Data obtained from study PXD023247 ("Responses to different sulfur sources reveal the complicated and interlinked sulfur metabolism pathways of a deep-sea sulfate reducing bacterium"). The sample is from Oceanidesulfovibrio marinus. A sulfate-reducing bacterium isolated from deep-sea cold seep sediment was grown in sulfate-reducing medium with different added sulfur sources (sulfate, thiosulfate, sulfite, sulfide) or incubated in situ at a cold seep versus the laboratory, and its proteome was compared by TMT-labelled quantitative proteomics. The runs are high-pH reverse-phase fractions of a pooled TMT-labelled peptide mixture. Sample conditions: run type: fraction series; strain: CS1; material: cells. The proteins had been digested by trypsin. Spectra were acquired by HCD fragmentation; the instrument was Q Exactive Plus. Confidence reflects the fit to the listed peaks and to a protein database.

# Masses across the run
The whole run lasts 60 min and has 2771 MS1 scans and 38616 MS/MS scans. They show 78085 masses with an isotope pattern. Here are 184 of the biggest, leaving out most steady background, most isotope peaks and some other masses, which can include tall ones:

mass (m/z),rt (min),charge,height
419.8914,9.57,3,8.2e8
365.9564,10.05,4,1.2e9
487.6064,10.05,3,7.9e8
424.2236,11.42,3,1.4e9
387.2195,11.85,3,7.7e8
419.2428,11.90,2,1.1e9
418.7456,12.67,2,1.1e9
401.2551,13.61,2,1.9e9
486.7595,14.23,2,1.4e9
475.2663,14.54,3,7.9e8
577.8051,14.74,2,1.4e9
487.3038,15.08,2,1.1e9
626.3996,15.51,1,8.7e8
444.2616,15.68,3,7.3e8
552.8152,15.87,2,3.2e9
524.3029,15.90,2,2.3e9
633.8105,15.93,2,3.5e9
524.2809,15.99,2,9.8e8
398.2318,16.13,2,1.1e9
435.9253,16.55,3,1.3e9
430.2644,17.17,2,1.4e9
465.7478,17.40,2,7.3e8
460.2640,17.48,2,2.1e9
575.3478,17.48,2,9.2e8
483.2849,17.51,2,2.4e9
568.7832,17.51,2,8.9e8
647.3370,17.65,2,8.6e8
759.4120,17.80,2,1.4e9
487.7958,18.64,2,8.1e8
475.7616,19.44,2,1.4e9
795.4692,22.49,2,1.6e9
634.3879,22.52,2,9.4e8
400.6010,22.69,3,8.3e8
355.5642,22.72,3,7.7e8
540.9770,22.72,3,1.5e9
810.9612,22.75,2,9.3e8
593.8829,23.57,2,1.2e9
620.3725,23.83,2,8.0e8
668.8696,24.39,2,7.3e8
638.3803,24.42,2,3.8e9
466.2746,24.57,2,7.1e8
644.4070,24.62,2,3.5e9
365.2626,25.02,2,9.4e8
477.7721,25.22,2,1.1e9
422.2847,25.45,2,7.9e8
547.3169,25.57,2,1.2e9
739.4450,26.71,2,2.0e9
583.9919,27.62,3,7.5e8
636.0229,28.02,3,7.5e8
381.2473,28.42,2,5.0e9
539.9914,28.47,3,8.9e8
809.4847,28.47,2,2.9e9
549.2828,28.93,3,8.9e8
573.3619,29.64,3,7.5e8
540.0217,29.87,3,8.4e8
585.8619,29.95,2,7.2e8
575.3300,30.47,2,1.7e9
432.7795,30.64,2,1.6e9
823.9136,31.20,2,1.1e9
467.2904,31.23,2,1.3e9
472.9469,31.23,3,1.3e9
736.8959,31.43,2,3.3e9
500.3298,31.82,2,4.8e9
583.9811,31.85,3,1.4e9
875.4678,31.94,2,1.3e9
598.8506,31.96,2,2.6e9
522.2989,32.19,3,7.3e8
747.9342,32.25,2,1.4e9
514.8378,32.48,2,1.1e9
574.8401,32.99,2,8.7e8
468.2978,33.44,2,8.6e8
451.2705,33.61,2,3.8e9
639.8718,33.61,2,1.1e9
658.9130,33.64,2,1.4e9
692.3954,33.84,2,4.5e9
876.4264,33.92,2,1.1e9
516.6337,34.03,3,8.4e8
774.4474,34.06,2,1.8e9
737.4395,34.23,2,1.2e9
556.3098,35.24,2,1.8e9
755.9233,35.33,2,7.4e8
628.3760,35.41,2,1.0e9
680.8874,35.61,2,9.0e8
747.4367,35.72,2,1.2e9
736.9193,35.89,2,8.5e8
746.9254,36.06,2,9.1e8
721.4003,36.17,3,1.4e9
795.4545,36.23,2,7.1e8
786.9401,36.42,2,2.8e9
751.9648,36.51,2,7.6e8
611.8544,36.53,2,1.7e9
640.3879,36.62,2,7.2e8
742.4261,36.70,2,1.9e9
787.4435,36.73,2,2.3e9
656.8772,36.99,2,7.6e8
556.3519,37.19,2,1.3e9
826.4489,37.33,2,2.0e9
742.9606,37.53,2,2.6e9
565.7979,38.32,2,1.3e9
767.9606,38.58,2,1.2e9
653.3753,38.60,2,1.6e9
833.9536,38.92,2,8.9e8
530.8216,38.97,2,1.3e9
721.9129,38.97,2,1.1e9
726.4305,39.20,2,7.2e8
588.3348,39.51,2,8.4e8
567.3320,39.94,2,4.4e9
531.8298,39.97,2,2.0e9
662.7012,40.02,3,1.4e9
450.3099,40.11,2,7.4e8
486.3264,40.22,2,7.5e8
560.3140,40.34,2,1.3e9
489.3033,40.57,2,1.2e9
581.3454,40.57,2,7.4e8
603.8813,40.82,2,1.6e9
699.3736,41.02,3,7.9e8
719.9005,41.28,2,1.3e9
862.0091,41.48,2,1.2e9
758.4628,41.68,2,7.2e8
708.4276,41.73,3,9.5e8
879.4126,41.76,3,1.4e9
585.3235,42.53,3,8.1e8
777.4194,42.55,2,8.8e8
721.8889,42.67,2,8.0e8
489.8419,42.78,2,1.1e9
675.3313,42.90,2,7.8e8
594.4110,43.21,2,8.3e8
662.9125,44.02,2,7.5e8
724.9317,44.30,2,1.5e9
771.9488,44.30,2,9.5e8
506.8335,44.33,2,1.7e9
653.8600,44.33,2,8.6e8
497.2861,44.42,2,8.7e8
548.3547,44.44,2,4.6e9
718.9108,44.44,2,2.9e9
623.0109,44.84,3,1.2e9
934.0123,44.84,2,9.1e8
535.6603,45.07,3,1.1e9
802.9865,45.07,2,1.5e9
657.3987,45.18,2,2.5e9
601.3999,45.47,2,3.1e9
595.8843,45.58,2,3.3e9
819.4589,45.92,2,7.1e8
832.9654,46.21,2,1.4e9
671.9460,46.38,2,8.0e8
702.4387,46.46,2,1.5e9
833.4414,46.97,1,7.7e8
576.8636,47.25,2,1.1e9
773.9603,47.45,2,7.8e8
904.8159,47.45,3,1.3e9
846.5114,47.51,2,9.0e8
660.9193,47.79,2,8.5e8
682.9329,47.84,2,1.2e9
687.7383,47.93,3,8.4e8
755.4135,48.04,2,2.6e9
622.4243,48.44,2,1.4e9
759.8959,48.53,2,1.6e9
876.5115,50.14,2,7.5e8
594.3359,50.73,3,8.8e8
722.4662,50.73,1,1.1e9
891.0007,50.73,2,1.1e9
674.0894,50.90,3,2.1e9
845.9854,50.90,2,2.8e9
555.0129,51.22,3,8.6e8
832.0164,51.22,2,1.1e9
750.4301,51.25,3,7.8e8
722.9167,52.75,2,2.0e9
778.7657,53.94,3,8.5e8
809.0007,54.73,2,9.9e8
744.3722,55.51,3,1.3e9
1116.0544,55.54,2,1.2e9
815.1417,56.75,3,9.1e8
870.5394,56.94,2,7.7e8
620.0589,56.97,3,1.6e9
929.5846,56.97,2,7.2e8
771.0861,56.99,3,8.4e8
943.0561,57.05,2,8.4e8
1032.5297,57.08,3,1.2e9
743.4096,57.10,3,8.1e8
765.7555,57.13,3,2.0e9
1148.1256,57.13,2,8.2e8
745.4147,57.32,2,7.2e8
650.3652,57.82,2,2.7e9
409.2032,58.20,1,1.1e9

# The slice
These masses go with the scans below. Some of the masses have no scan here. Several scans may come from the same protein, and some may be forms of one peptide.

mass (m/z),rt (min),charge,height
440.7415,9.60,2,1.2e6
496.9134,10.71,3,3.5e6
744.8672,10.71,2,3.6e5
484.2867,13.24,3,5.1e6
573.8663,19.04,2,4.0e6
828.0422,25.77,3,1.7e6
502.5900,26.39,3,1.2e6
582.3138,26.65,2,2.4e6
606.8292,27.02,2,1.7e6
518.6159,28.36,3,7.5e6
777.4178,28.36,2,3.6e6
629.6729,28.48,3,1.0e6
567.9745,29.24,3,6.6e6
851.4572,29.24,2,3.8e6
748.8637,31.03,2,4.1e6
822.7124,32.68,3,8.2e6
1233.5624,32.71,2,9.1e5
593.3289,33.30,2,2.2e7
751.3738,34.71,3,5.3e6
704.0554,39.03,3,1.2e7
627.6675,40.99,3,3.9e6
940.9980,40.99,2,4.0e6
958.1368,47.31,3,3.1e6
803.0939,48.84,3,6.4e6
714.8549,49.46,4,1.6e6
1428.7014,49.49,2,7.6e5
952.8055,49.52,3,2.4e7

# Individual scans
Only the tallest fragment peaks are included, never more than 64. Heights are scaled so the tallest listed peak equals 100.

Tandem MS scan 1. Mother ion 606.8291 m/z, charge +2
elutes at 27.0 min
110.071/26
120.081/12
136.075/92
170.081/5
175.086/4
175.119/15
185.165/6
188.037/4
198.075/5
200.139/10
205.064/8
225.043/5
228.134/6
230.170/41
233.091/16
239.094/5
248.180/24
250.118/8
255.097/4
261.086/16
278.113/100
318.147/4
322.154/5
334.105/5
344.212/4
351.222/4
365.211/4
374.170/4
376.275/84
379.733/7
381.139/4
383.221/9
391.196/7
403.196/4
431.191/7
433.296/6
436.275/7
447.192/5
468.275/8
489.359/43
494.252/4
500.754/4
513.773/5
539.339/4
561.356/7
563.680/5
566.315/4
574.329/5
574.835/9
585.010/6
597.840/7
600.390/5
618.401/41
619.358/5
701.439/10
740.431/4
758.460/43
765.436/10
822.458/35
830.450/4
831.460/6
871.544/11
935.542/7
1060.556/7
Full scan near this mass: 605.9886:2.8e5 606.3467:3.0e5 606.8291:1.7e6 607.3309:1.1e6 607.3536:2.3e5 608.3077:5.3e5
Assignment: YNLGM[Oxidation]ELK[TMT6plex] (firm)
Source protein: (Fe-S)-binding protein (DQK91_09065, A0A6P1ZGE9)
Peak assignments: imm Y at 136.075; int(NL-CO) at 200.139; int(GM[Oxidation]) at 205.064; int(NL) at 228.134; cleaved tag at 230.170; a2 at 250.118; b2-NH3 at 261.086; b2 at 278.113; int(LGM[Oxidation]) at 318.147; int(GM[Oxidation]E) at 334.105; y4-CH4SO²⁺ at 351.222; b3-NH3 at 374.170; y1 at 376.275; y4²⁺ at 383.221; b3 at 391.196; b4-NH3 at 431.191; y6-CH4SO²⁺ at 436.275; int(LGM[Oxidation]E) at 447.192; y6²⁺ at 468.275; y2 at 489.359; y3-H2O at 600.390; y3 at 618.401; y4-CH4SO at 701.439; y5-CH4SO at 758.460; y4 at 765.436; y5 at 822.458; y6-CH4SO at 871.544; y6 at 935.542

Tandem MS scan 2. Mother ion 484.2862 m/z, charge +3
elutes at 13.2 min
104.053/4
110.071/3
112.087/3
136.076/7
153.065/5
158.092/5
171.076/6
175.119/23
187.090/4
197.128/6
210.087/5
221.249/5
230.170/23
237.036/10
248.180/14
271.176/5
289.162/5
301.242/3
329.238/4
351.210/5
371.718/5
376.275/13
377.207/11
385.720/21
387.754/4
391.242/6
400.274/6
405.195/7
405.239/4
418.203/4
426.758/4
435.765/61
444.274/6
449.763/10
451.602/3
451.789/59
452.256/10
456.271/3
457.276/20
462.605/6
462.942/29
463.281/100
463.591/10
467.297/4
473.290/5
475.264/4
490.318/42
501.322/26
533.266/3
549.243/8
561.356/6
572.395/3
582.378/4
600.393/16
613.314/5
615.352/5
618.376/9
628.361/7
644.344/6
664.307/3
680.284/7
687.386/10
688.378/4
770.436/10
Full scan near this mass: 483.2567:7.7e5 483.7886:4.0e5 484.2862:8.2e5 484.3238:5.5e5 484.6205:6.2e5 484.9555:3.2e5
Assignment: unidentified

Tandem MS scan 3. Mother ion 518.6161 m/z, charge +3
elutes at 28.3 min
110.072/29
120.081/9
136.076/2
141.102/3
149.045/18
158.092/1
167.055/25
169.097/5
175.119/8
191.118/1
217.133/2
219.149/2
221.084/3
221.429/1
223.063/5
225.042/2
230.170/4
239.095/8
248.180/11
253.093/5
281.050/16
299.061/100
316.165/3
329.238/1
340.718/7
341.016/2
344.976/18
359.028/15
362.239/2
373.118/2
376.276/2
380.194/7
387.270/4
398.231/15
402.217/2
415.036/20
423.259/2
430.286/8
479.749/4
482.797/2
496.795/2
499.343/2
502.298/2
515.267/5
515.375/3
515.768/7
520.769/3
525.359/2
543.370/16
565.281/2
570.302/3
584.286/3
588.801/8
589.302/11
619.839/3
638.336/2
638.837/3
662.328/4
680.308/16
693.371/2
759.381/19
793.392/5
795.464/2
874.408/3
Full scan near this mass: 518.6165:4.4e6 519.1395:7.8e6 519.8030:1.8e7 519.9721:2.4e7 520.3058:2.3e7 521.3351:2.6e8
Assignment: [TMT6plex]-VTIHDPC[Carbamidomethyl]N[Deamidated]IVR (firm)
Source protein: (Fe-S)-binding protein (DQK91_09065, A0A6P1ZGE9)
Peak assignments: imm H at 110.072; y1-NH3 at 158.092; y1 at 175.119; cleaved tag at 230.170; b1 at 329.238; b4²⁺ at 340.718; int(DPC[Carbamidomethyl]) at 373.118; y6²⁺ at 380.194; y3 at 387.270; b5²⁺ at 398.231; b2 at 430.286; y4 at 502.298; a3 at 515.375; b3-H2O at 525.359; b3 at 543.370; b8²⁺ at 584.286; y5 at 662.328; y6 at 759.381; y7 at 874.408

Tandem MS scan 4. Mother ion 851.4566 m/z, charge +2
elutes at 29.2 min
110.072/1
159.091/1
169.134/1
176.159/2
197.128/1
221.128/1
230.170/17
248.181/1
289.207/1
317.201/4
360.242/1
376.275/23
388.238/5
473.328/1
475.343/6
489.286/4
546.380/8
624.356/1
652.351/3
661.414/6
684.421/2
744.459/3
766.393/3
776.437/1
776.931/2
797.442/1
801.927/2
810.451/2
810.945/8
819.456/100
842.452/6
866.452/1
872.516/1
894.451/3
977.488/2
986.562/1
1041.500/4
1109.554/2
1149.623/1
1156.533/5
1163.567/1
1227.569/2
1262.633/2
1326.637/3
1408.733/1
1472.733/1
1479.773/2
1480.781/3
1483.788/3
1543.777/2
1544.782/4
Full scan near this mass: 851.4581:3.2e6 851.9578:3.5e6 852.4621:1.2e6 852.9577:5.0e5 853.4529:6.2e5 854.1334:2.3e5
Assignment: [TMT6plex]-SATYNQM[Oxidation]WVK[TMT6plex] (firm)
Source protein: (Fe-S)-binding protein (DQK91_09065, A0A6P1ZGE9)
Peak assignments: imm W at 159.091; cleaved tag at 230.170; a1 at 289.207; b1 at 317.201; a2 at 360.242; y1 at 376.275; b2 at 388.238; y2 at 475.343; b3 at 489.286; a4 at 624.356; b4 at 652.351; y4-CH4SO at 744.459; b5 at 766.393; prec-CH4SO²⁺ at 819.456; prec-H2O²⁺ at 842.452; a6 at 866.452; y5-CH4SO at 872.516; b6 at 894.451; b7-CH4SO at 977.488; y6-CH4SO at 986.562; y7-CH4SO at 1149.623; b8-CH4SO at 1163.567; b8 at 1227.569; b9-CH4SO at 1262.633; b9 at 1326.637

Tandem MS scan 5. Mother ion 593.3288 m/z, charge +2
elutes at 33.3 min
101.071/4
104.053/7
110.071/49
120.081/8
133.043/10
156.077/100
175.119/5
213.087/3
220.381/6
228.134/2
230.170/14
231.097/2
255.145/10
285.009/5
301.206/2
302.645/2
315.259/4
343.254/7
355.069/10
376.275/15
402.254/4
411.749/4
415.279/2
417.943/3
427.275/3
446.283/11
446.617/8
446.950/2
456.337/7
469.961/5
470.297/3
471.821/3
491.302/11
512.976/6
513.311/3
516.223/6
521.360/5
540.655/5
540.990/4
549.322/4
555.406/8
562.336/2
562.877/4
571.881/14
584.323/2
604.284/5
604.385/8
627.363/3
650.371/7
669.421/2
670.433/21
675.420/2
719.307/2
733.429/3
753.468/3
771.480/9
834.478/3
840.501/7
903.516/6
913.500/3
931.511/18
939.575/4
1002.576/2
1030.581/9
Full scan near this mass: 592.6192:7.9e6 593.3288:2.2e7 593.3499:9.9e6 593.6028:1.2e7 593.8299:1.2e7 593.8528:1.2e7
Assignment: [TMT6plex]-ILVDTC[Carbamidomethyl]VH (firm)
Source protein: (Fe-S)-binding protein (DQK91_09065, A0A6P1ZGE9)
Peak assignments: imm H at 110.071; imm C(cam) at 133.043; y1 at 156.077; cleaved tag at 230.170; y2 at 255.145; a1 at 315.259; b1 at 343.254; b2 at 456.337; y4 at 516.223; b3 at 555.406; prec-H2O²⁺ at 584.323; b4 at 670.433; b5-H2O at 753.468; b5 at 771.480; a6 at 903.516; b6-H2O at 913.500; b6 at 931.511; b7 at 1030.581

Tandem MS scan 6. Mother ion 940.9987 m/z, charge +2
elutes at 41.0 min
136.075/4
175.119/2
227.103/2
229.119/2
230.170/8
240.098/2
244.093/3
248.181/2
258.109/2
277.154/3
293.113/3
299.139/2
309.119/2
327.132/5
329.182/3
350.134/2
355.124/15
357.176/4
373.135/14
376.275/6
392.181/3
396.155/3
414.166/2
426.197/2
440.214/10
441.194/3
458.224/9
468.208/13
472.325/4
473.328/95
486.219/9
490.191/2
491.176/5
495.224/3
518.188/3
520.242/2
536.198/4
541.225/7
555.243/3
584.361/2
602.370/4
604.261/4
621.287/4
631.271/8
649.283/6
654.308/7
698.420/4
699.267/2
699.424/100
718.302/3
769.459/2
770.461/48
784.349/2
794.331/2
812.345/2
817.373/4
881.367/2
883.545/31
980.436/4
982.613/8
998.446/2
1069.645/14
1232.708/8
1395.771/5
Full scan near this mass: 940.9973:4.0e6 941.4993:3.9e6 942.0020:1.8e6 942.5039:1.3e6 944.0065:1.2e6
Assignment: EGADIYYSVIAPEPK[TMT6plex] (firm)
Source protein: (Fe-S)-binding protein (DQK91_09065, A0A6P1ZGE9)
Peak assignments: imm Y at 136.075; int(PE) at 227.103; int(DI) at 229.119; cleaved tag at 230.170; b3-H2O at 240.098; int(GAD) at 244.093; b3 at 258.109; int(IY) at 277.154; int(YY-CO) at 299.139; int(YY) at 327.132; b4-H2O at 355.124; int(GADI) at 357.176; b4 at 373.135; y1 at 376.275; int(DIY) at 392.181; int(YYS-H2O) at 396.155; int(YYS) at 414.166; a5 at 458.224; b5-H2O at 468.208; y2 at 473.328; b5 at 486.219; int(DIYY) at 555.243; y3-H2O at 584.361; y3 at 602.370; a6 at 621.287; b6-H2O at 631.271; b6 at 649.283; y4 at 699.424; y5 at 770.461; a7 at 784.349; b7-H2O at 794.331; b7 at 812.345; b8-H2O at 881.367; y6 at 883.545; b9-H2O at 980.436; y7 at 982.613; b9 at 998.446; y8 at 1069.645; y9 at 1232.708; y10 at 1395.771

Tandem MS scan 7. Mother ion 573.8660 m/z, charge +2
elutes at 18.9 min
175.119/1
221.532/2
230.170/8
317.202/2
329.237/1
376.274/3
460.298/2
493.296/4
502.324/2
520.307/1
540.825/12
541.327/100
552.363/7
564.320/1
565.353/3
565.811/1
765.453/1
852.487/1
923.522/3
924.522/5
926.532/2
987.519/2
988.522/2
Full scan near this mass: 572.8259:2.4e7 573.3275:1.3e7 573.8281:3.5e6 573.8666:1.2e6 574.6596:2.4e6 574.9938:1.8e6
Assignment: no peptide assigned

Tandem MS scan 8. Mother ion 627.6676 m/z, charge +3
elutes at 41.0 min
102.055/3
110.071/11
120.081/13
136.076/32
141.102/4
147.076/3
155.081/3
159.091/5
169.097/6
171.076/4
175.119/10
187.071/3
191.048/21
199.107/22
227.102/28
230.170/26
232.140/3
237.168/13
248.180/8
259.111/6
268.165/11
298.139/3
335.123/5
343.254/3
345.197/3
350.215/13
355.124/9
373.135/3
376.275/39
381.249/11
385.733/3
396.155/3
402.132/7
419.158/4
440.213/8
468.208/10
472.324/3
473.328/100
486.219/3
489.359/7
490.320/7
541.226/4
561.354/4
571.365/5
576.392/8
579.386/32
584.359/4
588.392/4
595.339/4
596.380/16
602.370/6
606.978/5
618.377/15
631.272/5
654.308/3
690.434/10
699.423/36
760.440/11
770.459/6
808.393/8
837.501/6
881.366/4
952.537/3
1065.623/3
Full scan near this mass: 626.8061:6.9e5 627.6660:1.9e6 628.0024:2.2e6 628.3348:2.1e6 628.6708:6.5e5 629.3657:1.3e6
The same neutral mass as scan 6, in a different charge state and at about the same time. Shared peaks include scan 6's b4, b5, y1, y2, y3, y4 and y5.
Assignment: EGADIYYSVIAPEPK[TMT6plex] (firm)
Source protein: (Fe-S)-binding protein (DQK91_09065, A0A6P1ZGE9)
Peak assignments: a1 at 102.055; imm Y at 136.076; int(AP-CO) at 141.102; int(AP) at 169.097; b2 at 187.071; int(PE-CO) at 199.107; int(PE) at 227.102; cleaved tag at 230.170; y2²⁺ at 237.168; int(APE) at 298.139; y4²⁺ at 350.215; b4-H2O at 355.124; b4 at 373.135; y1 at 376.275; int(VIAP) at 381.249; y5²⁺ at 385.733; b5-H2O at 468.208; y2 at 473.328; b5 at 486.219; y3-H2O at 584.359; y3 at 602.370; b6-H2O at 631.272; y4 at 699.423; y5 at 770.459; b8-H2O at 881.366

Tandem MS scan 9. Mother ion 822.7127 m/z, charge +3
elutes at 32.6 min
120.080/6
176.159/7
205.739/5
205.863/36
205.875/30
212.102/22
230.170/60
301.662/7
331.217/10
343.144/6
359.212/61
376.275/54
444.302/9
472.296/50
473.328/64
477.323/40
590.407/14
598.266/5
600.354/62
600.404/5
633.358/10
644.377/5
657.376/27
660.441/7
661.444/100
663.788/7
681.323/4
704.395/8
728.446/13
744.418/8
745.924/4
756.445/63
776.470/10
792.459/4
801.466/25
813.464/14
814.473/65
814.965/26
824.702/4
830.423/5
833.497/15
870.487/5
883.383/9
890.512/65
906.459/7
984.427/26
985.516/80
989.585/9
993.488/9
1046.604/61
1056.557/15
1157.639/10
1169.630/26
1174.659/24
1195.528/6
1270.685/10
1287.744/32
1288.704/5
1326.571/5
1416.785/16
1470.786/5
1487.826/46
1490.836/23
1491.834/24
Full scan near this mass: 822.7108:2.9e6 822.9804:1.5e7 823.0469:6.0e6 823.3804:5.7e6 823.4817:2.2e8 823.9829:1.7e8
Assignment: [TMT6plex]-QYC[Carbamidomethyl]SDTPNMFSSDAC[Carbamidomethyl]PK[TMT6plex] (good)
Source protein: Uncharacterized protein (E8L03_02355, A0ABX6NE17)
Peak assignments: imm F at 120.080; cleaved tag at 230.170; y1 at 376.275; y2 at 473.328; y3 at 633.358; b3 at 681.323; y4 at 704.395; b5 at 883.383; y6 at 906.459; b6 at 984.427; y7 at 993.488; b8 at 1195.528; b9 at 1326.571
Probable co-eluting peptide: [TMT6plex]-ELQGVGGDALTK[TMT6plex], 2+, precursor 823.48. Ions: b2 at 472.296; y2 at 477.323; y3 at 590.407; b3 at 600.354; b4 at 657.376; y4 at 661.444; b5 at 756.445; y5 at 776.470; b6 at 813.464; y6 at 833.497; b7 at 870.487; y7 at 890.512; b8 at 985.516; y8 at 989.585; y9 at 1046.604; b9 at 1056.557; b10 at 1169.630; y10 at 1174.659; b11 at 1270.685; y11 at 1287.744

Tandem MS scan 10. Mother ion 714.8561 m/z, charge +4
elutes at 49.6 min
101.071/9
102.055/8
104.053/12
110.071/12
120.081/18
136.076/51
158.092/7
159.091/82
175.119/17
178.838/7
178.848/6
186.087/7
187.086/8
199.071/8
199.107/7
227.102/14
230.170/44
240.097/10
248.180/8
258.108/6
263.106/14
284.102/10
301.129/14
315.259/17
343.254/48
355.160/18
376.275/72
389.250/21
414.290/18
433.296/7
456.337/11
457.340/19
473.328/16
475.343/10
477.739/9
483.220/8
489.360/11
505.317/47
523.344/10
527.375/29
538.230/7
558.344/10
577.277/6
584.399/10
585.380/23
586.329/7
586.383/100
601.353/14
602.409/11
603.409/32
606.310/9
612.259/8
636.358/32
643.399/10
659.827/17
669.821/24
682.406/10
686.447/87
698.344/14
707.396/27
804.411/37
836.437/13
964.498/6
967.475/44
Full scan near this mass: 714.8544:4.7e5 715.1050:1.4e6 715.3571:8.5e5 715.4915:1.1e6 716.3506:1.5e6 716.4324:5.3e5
Assignment: [TMT6plex]-TINMDYWNALSPEQQEAMEK[TMT6plex] (firm)
Source protein: ABC transporter substrate-binding protein (DQK91_16210, A0A6P1ZEA1)
Peak assignments: imm Q at 101.071; imm E at 102.055; imm M at 104.053; imm Y at 136.076; imm W at 159.091; cleaved tag at 230.170; int(PEQ) at 355.160; y1 at 376.275; int(PEQQ) at 483.220; y2 at 505.317; b3 at 558.344; int(PEQQE) at 612.259; y3 at 636.358; y9²⁺ at 659.827; y4 at 707.396; b5 at 804.411; y5 at 836.437; y6 at 964.498; b6 at 967.475

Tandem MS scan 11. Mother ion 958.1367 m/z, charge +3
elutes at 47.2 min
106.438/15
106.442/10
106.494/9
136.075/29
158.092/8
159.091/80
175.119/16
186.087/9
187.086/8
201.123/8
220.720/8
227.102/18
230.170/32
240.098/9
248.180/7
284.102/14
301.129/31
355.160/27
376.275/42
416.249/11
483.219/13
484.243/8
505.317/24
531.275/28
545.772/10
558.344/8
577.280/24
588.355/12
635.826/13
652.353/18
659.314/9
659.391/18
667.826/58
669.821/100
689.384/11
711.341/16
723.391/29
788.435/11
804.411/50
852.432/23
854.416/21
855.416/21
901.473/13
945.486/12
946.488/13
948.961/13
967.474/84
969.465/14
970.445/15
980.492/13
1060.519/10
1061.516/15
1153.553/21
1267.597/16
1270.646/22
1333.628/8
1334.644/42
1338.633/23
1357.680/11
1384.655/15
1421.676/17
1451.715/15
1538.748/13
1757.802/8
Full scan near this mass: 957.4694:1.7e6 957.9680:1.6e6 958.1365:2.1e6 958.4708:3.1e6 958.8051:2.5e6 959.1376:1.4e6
Against scan 10, this peptide measures about 15.99 Da heavier. Shared peaks include that scan's b3, b5, b6, y1 and y2. Moved by the same mass, divided by the ion's charge: scan 10's y3 to 652.353, y4 to 723.391, y5 to 852.432, y6 to 980.492, y9²⁺ to 667.826.
Assignment: [TMT6plex]-TINMDYWNALSPEQQEAM[Oxidation]EK[TMT6plex] (firm)
Source protein: ABC transporter substrate-binding protein (DQK91_16210, A0A6P1ZEA1)
Peak assignments: imm Y at 136.075; int(NA-CO) at 158.092; imm W at 159.091; int(NA) at 186.087; int(LS) at 201.123; int(PE) at 227.102; cleaved tag at 230.170; int(WN) at 301.129; int(PEQ) at 355.160; y1 at 376.275; int(PEQQ) at 483.219; y2 at 505.317; y7-H2O²⁺ at 545.772; b3 at 558.344; y3-CH4SO at 588.355; y9-CH4SO²⁺ at 635.826; y3 at 652.353; y9-NH3²⁺ at 659.314; y4-CH4SO at 659.391; y9²⁺ at 667.826; b4 at 689.384; y10²⁺ at 711.341; y4 at 723.391; y5-CH4SO at 788.435; b5 at 804.411; y5 at 852.432; b6 at 967.474; y6 at 980.492; b7 at 1153.553; b8 at 1267.597; y9-CH4SO at 1270.646; y9 at 1334.644; b9 at 1338.633; y10-CH4SO at 1357.680; y10 at 1421.676; b10 at 1451.715; b11 at 1538.748

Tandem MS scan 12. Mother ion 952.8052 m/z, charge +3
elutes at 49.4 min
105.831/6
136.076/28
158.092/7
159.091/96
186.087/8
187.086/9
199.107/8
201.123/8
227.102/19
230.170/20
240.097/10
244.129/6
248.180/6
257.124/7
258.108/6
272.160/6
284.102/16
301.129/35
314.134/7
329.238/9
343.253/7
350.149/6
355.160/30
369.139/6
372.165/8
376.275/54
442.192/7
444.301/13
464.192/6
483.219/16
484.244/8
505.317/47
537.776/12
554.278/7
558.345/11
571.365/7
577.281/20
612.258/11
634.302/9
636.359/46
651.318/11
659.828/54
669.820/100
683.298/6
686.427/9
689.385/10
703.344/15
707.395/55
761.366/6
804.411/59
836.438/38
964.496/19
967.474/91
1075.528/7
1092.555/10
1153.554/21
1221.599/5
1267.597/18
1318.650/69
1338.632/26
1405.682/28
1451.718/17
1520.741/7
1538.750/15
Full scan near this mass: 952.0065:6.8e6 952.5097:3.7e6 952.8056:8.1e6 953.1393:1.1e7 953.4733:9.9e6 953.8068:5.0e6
Same neutral mass as scan 10, in a different charge state and at about the same time. Recurring here: that scan's b6, y1, y2, y3, y4, y5, y6 and y9²⁺.
Assignment: [TMT6plex]-TINMDYWNALSPEQQEAMEK[TMT6plex] (firm)
Source protein: ABC transporter substrate-binding protein (DQK91_16210, A0A6P1ZEA1)
Peak assignments: imm Y at 136.076; int(NA-CO) at 158.092; imm W at 159.091; int(NA) at 186.087; int(PE-CO) at 199.107; int(LS) at 201.123; int(PE) at 227.102; cleaved tag at 230.170; int(EQ-H2O) at 240.097; int(QQ) at 257.124; int(EQ) at 258.108; int(ALS) at 272.160; int(WN) at 301.129; int(SPE) at 314.134; int(YW) at 350.149; int(PEQ) at 355.160; int(WNA) at 372.165; y1 at 376.275; int(SPEQ) at 442.192; b2 at 444.301; int(YWN) at 464.192; int(PEQQ) at 483.219; y2 at 505.317; y7-H2O²⁺ at 537.776; b3 at 558.345; int(PEQQE) at 612.258; y3 at 636.359; y9-NH3²⁺ at 651.318; y9²⁺ at 659.828; int(PEQQEA) at 683.298; b4 at 689.385; y10²⁺ at 703.344; y4 at 707.395; b5 at 804.411; y5 at 836.438; y6 at 964.496; b6 at 967.474; y7-NH3 at 1075.528; y7 at 1092.555; b7 at 1153.554; y8 at 1221.599; b8 at 1267.597; y9 at 1318.650; b9 at 1338.632; y10 at 1405.682; b10 at 1451.718; b11-H2O at 1520.741; b11 at 1538.750

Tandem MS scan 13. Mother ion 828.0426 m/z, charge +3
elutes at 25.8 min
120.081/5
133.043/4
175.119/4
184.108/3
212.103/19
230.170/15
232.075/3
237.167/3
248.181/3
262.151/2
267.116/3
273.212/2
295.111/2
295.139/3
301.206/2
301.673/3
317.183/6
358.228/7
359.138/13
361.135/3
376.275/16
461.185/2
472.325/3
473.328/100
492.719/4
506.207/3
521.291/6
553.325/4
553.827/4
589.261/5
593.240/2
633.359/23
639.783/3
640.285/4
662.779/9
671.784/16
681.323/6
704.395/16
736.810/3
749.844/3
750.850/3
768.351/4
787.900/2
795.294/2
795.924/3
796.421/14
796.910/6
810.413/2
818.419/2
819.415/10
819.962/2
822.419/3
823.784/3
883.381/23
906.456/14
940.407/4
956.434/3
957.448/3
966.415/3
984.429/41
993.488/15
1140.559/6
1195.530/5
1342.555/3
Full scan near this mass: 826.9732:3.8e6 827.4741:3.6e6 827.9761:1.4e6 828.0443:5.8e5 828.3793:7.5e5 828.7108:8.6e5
Relative to scan 9, this peptide measures about 15.99 Da heavier. The peaks in common include that scan's b6, b8, y1, y2, y3, y4, y6 and y7. Moved by the same mass: that scan's b9 to 1342.555.
Assignment: [TMT6plex]-QYC[Carbamidomethyl]SDTPNM[Oxidation]FSSDAC[Carbamidomethyl]PK[TMT6plex] (firm)
Source protein: Uncharacterized protein (E8L03_02355, A0ABX6NE17)
Peak assignments: imm F at 120.081; imm C(cam) at 133.043; int(PN-CO) at 184.108; int(PN) at 212.103; cleaved tag at 230.170; int(AC[Carbamidomethyl]) at 232.075; y2²⁺ at 237.167; int(M[Oxidation]F-CO) at 267.116; int(M[Oxidation]F) at 295.111; y3²⁺ at 317.183; b1 at 358.228; int(PNM[Oxidation]) at 359.138; int(SSDA) at 361.135; y1 at 376.275; y2 at 473.328; int(PNM[Oxidation]F) at 506.207; b2 at 521.291; int(PNM[Oxidation]FS) at 593.240; y3 at 633.359; b3 at 681.323; y4 at 704.395; y11²⁺ at 749.844; b4 at 768.351; y5 at 819.415; b5 at 883.381; y6 at 906.456; a6 at 956.434; b6-H2O at 966.415; b6 at 984.429; y7 at 993.488; y8 at 1140.559; b8 at 1195.530; b9 at 1342.555

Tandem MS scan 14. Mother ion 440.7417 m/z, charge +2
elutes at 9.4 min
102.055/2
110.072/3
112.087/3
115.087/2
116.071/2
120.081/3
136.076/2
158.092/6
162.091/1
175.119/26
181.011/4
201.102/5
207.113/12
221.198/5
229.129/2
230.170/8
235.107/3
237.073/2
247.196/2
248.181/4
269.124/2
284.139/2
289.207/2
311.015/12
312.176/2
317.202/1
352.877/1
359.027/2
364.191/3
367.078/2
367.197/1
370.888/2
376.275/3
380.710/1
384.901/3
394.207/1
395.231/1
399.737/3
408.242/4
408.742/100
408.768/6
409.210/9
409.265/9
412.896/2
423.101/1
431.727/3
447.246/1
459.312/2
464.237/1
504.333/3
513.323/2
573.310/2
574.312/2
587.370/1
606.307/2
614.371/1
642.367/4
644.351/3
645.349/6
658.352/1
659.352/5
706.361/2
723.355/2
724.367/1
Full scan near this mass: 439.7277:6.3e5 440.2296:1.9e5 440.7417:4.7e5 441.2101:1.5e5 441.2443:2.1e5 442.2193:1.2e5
Assignment: unknown

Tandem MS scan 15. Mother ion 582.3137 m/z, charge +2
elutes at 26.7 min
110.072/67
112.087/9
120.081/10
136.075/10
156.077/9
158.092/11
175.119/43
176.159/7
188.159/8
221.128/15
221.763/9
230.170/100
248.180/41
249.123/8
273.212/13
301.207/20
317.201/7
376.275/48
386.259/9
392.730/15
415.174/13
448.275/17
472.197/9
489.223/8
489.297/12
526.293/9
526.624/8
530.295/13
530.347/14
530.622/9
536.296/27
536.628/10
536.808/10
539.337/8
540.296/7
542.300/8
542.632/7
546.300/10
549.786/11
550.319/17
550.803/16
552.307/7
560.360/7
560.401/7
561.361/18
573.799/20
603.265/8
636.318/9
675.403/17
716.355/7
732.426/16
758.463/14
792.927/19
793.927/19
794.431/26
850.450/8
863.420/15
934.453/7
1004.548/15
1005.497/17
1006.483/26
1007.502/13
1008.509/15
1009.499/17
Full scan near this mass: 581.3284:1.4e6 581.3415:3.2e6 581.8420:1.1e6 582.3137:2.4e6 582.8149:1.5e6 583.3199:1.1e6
Assignment: [TMT6plex]-AFLNGPC[Carbamidomethyl]R (firm)
Source protein: PilZ domain-containing protein (E8L03_19135, A0ABX6NJW7)
Peak assignments: imm R-NH3 at 112.087; imm F at 120.081; y1-NH3 at 158.092; y1 at 175.119; cleaved tag at 230.170; a1 at 273.212; b1 at 301.207; y3-NH3 at 415.174; b2 at 448.275; y4-NH3 at 472.197; y4 at 489.223; b3 at 561.361; prec-NH3²⁺ at 573.799; y5 at 603.265; b4 at 675.403; y6 at 716.355; b5 at 732.426; y7 at 863.420

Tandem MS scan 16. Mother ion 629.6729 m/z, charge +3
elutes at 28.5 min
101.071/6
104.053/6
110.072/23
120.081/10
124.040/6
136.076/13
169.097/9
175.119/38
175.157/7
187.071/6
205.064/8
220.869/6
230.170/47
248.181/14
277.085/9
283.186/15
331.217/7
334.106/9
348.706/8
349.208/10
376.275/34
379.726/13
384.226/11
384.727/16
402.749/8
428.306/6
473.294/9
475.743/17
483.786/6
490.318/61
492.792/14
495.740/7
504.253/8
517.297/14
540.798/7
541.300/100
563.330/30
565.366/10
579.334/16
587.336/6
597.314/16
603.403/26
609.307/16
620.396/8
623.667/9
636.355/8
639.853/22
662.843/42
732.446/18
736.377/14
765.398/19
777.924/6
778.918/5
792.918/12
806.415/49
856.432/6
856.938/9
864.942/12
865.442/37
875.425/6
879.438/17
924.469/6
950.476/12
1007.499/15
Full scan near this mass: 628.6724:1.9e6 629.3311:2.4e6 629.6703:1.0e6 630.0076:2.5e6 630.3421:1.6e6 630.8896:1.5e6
Assignment: [TMT6plex]-TYDK[TMT6plex]N[Deamidated]GADFLQR (firm)
Source protein: ABC transporter substrate-binding protein (DQK91_16210, A0A6P1ZEA1)
Peak assignments: imm Q at 101.071; imm F at 120.081; imm Y at 136.076; y1 at 175.119; cleaved tag at 230.170; b1 at 331.217; b4²⁺ at 483.786; b5²⁺ at 541.300; y4 at 563.330; b3 at 609.307; prec-H2O³⁺ at 623.667; int(YDK[TMT6plex]) at 636.355; y9²⁺ at 639.853; b8²⁺ at 662.843; b9²⁺ at 736.377; b10²⁺ at 792.918; y7 at 806.415

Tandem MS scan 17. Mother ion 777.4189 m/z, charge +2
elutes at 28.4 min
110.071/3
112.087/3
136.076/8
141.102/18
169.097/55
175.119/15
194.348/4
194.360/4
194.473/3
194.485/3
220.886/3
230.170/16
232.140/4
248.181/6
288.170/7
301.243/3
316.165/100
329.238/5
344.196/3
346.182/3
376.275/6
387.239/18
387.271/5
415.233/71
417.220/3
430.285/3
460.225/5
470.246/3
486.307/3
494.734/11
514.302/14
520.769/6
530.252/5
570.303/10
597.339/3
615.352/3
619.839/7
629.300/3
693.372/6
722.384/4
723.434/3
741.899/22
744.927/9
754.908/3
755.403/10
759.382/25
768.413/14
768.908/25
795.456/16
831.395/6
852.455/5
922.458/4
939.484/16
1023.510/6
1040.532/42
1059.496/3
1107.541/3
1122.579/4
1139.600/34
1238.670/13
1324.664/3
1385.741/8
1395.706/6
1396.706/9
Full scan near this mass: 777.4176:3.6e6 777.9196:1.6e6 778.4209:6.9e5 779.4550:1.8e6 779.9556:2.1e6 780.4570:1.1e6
Assignment: [TMT6plex]-VTIHDPC[Carbamidomethyl]N[Deamidated]IVR (speculative)
Source protein: (Fe-S)-binding protein (DQK91_09065, A0A6P1ZGE9), if the peptide is right
Peak assignments: imm H at 110.071; imm R-NH3 at 112.087; y1 at 175.119; cleaved tag at 230.170; a1 at 301.243; b1 at 329.238; y3 at 387.271; b2 at 430.285; y6 at 759.382; prec-H2O²⁺ at 768.413; prec-NH3²⁺ at 768.908; b5 at 795.456

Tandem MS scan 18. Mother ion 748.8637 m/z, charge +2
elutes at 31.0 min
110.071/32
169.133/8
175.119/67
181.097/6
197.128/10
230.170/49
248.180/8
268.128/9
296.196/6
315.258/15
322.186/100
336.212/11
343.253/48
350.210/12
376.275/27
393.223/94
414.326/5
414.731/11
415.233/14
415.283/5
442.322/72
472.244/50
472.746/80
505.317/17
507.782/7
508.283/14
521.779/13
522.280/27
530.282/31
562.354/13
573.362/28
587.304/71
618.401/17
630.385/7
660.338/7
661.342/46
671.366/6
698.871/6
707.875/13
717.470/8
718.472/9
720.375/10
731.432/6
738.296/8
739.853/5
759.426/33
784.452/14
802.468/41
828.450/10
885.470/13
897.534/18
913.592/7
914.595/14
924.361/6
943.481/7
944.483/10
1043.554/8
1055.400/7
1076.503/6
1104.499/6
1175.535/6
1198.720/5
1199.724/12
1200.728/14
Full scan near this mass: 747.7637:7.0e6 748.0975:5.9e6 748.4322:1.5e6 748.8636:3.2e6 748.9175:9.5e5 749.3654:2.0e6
Assignment: [TMT6plex]-IVMGEC[Trioxidation]GHAFR (good)
Source protein: (Fe-S)-binding protein (DQK91_09065, A0A6P1ZGE9)
Peak assignments: imm H at 110.071; y1 at 175.119; cleaved tag at 230.170; a1 at 315.258; y2 at 322.186; b1 at 343.253; y3 at 393.223; a2 at 414.326; b2 at 442.322; y4 at 530.282; b3 at 573.362; y5 at 587.304; b4 at 630.385; a5 at 731.432; y6 at 738.296; prec-H2O²⁺ at 739.853; b5 at 759.426; y8 at 924.361; y9 at 1055.400; a8 at 1076.503; b8 at 1104.499; b9 at 1175.535

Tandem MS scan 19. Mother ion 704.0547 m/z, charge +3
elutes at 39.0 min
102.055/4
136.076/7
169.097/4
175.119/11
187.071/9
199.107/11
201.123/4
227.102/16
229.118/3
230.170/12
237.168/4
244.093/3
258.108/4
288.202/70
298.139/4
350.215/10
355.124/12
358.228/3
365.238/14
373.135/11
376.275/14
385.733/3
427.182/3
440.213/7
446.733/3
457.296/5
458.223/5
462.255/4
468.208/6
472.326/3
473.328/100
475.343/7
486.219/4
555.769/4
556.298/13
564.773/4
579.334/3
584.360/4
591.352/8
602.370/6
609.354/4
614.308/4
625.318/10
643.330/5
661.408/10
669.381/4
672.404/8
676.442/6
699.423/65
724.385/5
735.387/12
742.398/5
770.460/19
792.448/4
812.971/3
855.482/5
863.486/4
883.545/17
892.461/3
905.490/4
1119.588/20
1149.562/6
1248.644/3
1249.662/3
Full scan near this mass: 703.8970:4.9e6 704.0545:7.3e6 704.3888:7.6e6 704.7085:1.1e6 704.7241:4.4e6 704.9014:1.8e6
Against scan 6, the neutral mass is about 229.16 Da heavier. Recurring here: scan 6's y1, y2, y3, y4, y5 and y6.
Assignment: [TMT6plex]-EGADIYYSVIAPEPK[TMT6plex] (good)
Source protein: (Fe-S)-binding protein (DQK91_09065, A0A6P1ZGE9)
Peak assignments: imm E at 102.055; imm Y at 136.076; cleaved tag at 230.170; y2²⁺ at 237.168; int(GAD) at 244.093; int(APE) at 298.139; y4²⁺ at 350.215; y1 at 376.275; y5²⁺ at 385.733; y2 at 473.328; y3-H2O at 584.360; y3 at 602.370; y4 at 699.423; y5 at 770.460; y6 at 883.545

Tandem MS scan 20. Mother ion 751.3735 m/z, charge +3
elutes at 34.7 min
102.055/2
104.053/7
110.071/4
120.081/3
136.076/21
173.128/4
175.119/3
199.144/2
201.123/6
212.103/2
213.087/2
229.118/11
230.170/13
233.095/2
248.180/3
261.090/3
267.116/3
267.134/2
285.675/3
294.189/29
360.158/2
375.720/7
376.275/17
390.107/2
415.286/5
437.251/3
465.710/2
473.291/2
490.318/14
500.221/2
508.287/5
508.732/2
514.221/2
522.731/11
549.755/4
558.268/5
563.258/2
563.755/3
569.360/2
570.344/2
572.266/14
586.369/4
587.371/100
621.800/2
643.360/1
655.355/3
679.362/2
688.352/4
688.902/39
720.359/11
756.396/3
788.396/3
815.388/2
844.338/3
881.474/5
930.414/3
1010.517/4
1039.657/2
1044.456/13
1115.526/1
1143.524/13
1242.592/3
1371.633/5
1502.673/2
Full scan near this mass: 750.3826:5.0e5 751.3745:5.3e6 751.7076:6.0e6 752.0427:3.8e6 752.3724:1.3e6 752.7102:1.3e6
Assignment: TVVHAFC[Carbamidomethyl]DNVVEMYPNK[TMT6plex] (firm)
Source protein: (Fe-S)-binding protein (DQK91_09065, A0A6P1ZGE9)
Peak assignments: imm E at 102.055; imm M at 104.053; imm H at 110.071; imm F at 120.081; imm Y at 136.076; a2 at 173.128; int(VV) at 199.144; b2 at 201.123; int(PN) at 212.103; int(VE) at 229.118; cleaved tag at 230.170; int(EM-CO) at 233.095; int(EM) at 261.090; y3-NH3²⁺ at 285.675; y3²⁺ at 294.189; int(VEM) at 360.158; y4²⁺ at 375.720; y1 at 376.275; int(C[Carbamidomethyl]DN) at 390.107; b4 at 437.251; b8²⁺ at 465.710; y2-NH3 at 473.291; y2 at 490.318; b5 at 508.287; b9-NH3²⁺ at 514.221; b9²⁺ at 522.731; b10-H2O²⁺ at 563.258; b10-NH3²⁺ at 563.755; y3-H2O at 569.360; y3-NH3 at 570.344; b10²⁺ at 572.266; y3 at 587.371; b11²⁺ at 621.800; b6 at 655.355; b7 at 815.388; y5 at 881.474; b8 at 930.414; y6 at 1010.517; b9 at 1044.456; a10 at 1115.526; b10 at 1143.524; b11 at 1242.592; b12 at 1371.633; b13 at 1502.673

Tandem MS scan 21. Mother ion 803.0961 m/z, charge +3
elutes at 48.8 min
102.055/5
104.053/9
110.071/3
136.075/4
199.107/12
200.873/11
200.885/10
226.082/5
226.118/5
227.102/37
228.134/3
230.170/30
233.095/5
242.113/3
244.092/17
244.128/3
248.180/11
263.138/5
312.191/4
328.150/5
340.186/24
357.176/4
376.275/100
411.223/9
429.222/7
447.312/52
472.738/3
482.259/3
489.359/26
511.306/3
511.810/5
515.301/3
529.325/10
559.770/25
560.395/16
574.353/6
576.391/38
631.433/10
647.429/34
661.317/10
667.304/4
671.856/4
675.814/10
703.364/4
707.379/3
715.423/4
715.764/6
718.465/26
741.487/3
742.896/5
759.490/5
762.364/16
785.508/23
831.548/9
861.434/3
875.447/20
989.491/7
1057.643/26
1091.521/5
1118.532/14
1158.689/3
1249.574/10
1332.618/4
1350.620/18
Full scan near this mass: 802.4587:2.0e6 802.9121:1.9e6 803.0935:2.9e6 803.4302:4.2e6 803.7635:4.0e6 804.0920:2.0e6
Assignment: [TMT6plex]-ENGMTINEMTPELAASLK[TMT6plex] (firm)
Source protein: ABC transporter substrate-binding protein (DQK91_16210, A0A6P1ZEA1)
Peak assignments: imm E at 102.055; imm M at 104.053; int(TP) at 199.107; int(NE-H2O) at 226.082; int(PE) at 227.102; int(IN) at 228.134; cleaved tag at 230.170; int(MT) at 233.095; int(NE) at 244.092; int(TPE) at 328.150; int(PEL) at 340.186; int(INE) at 357.176; y1 at 376.275; int(PELA) at 411.223; int(PELAA) at 482.259; y2 at 489.359; y8²⁺ at 529.325; y3 at 576.391; y4 at 647.429; b4 at 661.317; y5 at 718.465; b5 at 762.364; y6 at 831.548; b6 at 875.447; b7 at 989.491; y8 at 1057.643; b8 at 1118.532; y9 at 1158.689; b9 at 1249.574; b10-H2O at 1332.618; b10 at 1350.620

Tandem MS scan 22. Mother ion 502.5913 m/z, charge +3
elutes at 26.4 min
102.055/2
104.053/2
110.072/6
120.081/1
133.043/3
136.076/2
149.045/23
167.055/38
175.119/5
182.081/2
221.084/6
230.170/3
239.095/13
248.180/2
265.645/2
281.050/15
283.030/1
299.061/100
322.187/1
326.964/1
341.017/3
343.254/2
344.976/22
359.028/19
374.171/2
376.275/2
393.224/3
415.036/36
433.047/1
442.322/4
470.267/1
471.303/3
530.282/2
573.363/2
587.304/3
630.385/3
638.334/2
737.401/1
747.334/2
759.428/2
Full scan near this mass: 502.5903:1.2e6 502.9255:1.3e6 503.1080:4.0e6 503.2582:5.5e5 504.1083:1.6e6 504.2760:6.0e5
Relative to scan 18, the neutral mass is about 9.04 Da heavier. The peaks in common include scan 18's b3, b4, b5, y1, y2, y3, y4 and y5. Shifted by that mass: that scan's y6 to 747.334.
Assignment: [TMT6plex]-IVMGEC[Carbamidomethyl]GHAFR (good)
Source protein: (Fe-S)-binding protein (DQK91_09065, A0A6P1ZGE9)
Peak assignments: imm E at 102.055; imm M at 104.053; imm H at 110.072; imm F at 120.081; imm C(cam) at 133.043; y1 at 175.119; cleaved tag at 230.170; y4²⁺ at 265.645; y2 at 322.187; b1 at 343.254; y6²⁺ at 374.171; y3 at 393.224; b2 at 442.322; y4 at 530.282; b3 at 573.363; y5 at 587.304; b4 at 630.385; y6 at 747.334; b5 at 759.428

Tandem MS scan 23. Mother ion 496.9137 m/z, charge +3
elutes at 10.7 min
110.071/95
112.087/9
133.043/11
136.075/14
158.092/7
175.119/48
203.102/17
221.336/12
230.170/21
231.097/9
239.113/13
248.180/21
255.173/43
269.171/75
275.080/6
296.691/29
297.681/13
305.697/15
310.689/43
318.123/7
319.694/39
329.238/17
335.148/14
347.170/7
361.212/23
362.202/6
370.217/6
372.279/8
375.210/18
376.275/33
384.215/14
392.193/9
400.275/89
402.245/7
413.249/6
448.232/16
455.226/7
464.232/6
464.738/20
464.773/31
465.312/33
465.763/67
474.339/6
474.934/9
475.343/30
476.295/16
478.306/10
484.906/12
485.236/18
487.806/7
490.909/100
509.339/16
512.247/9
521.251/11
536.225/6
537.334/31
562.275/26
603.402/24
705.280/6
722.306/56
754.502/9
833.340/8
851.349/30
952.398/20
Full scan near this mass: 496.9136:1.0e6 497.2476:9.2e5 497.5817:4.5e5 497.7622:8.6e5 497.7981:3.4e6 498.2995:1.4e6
Assignment: [TMT6plex]-VAHTEC[Carbamidomethyl]NLC[Carbamidomethyl]R (firm)
Source protein: (Fe-S)-binding protein (DQK91_09065, A0A6P1ZGE9)
Peak assignments: imm H at 110.071; imm R-NH3 at 112.087; imm C(cam) at 133.043; y1-NH3 at 158.092; y1 at 175.119; int(TE-CO) at 203.102; cleaved tag at 230.170; int(TE) at 231.097; int(HT) at 239.113; b3²⁺ at 269.171; int(C[Carbamidomethyl]N) at 275.080; b4-H2O²⁺ at 310.689; y2-NH3 at 318.123; b4²⁺ at 319.694; b1 at 329.238; y2 at 335.148; a2 at 372.279; b5-H2O²⁺ at 375.210; b5²⁺ at 384.215; b2 at 400.275; y3 at 448.232; b6-H2O²⁺ at 455.226; b6²⁺ at 464.232; prec-H2O³⁺ at 490.909; a3 at 509.339; b7-H2O²⁺ at 512.247; b7²⁺ at 521.251; y8-H2O²⁺ at 536.225; b3 at 537.334; y4 at 562.275; y5-NH3 at 705.280; y5 at 722.306; y6-H2O at 833.340; y6 at 851.349; y7 at 952.398

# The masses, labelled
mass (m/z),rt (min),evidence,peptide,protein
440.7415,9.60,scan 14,unlabelled,-
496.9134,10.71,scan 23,[TMT6plex]-VAHTEC[Carbamidomethyl]NLC[Carbamidomethyl]R,(Fe-S)-binding protein (A0A6P1ZGE9)
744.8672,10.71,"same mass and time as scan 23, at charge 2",[TMT6plex]-VAHTEC[Carbamidomethyl]NLC[Carbamidomethyl]R,(Fe-S)-binding protein (A0A6P1ZGE9)
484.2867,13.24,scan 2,unlabelled,-
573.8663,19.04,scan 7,unlabelled,-
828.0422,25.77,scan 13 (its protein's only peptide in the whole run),[TMT6plex]-QYC[Carbamidomethyl]SDTPNM[Oxidation]FSSDAC[Carbamidomethyl]PK[TMT6plex],Uncharacterized protein (A0ABX6NE17) (rests on one peptide)
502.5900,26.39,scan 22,[TMT6plex]-IVMGEC[Carbamidomethyl]GHAFR,(Fe-S)-binding protein (A0A6P1ZGE9)
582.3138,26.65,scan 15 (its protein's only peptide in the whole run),[TMT6plex]-AFLNGPC[Carbamidomethyl]R,PilZ domain-containing protein (A0ABX6NJW7) (rests on one peptide)
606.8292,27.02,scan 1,YNLGM[Oxidation]ELK[TMT6plex],(Fe-S)-binding protein (A0A6P1ZGE9)
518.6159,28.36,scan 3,[TMT6plex]-VTIHDPC[Carbamidomethyl]N[Deamidated]IVR,(Fe-S)-binding protein (A0A6P1ZGE9)
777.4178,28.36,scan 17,[TMT6plex]-VTIHDPC[Carbamidomethyl]N[Deamidated]IVR (only a guess),"(Fe-S)-binding protein (A0A6P1ZGE9), if the peptide is right"
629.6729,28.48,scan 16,[TMT6plex]-TYDK[TMT6plex]N[Deamidated]GADFLQR,ABC transporter substrate-binding protein (A0A6P1ZEA1)
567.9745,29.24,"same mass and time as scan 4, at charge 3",[TMT6plex]-SATYNQM[Oxidation]WVK[TMT6plex],(Fe-S)-binding protein (A0A6P1ZGE9)
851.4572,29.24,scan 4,[TMT6plex]-SATYNQM[Oxidation]WVK[TMT6plex],(Fe-S)-binding protein (A0A6P1ZGE9)
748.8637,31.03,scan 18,[TMT6plex]-IVMGEC[Trioxidation]GHAFR,(Fe-S)-binding protein (A0A6P1ZGE9)
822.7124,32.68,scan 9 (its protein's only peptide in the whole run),[TMT6plex]-QYC[Carbamidomethyl]SDTPNMFSSDAC[Carbamidomethyl]PK[TMT6plex],Uncharacterized protein (A0ABX6NE17) (rests on one peptide)
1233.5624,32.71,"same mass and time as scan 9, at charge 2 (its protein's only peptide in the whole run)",[TMT6plex]-QYC[Carbamidomethyl]SDTPNMFSSDAC[Carbamidomethyl]PK[TMT6plex],Uncharacterized protein (A0ABX6NE17) (rests on one peptide)
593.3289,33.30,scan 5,[TMT6plex]-ILVDTC[Carbamidomethyl]VH,(Fe-S)-binding protein (A0A6P1ZGE9)
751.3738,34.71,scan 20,TVVHAFC[Carbamidomethyl]DNVVEMYPNK[TMT6plex],(Fe-S)-binding protein (A0A6P1ZGE9)
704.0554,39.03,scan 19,[TMT6plex]-EGADIYYSVIAPEPK[TMT6plex],(Fe-S)-binding protein (A0A6P1ZGE9)
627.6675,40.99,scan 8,EGADIYYSVIAPEPK[TMT6plex],(Fe-S)-binding protein (A0A6P1ZGE9)
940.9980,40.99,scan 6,EGADIYYSVIAPEPK[TMT6plex],(Fe-S)-binding protein (A0A6P1ZGE9)
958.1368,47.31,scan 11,[TMT6plex]-TINMDYWNALSPEQQEAM[Oxidation]EK[TMT6plex],ABC transporter substrate-binding protein (A0A6P1ZEA1)
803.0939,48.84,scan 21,[TMT6plex]-ENGMTINEMTPELAASLK[TMT6plex],ABC transporter substrate-binding protein (A0A6P1ZEA1)
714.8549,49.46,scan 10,[TMT6plex]-TINMDYWNALSPEQQEAMEK[TMT6plex],ABC transporter substrate-binding protein (A0A6P1ZEA1)
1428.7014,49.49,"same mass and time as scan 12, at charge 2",[TMT6plex]-TINMDYWNALSPEQQEAMEK[TMT6plex],ABC transporter substrate-binding protein (A0A6P1ZEA1)
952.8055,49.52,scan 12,[TMT6plex]-TINMDYWNALSPEQQEAMEK[TMT6plex],ABC transporter substrate-binding protein (A0A6P1ZEA1)

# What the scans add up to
- Scans 1, 3, 4, 5, 6, 8, 18, 19, 20, 22 and 23: 8 peptides of (Fe-S)-binding protein (DQK91_09065, A0A6P1ZGE9). These scans cover residues 55-62, 113-122, 163-172, 201-215, 277-287, 332-342, 352-368 and 428-435 of its 451 residues. Scan 17 may belong here too.
- Scans 10, 11, 12, 16 and 21: 3 peptides of ABC transporter substrate-binding protein (DQK91_16210, A0A6P1ZEA1). These scans cover residues 167-178, 235-254 and 280-297 of its 327 residues.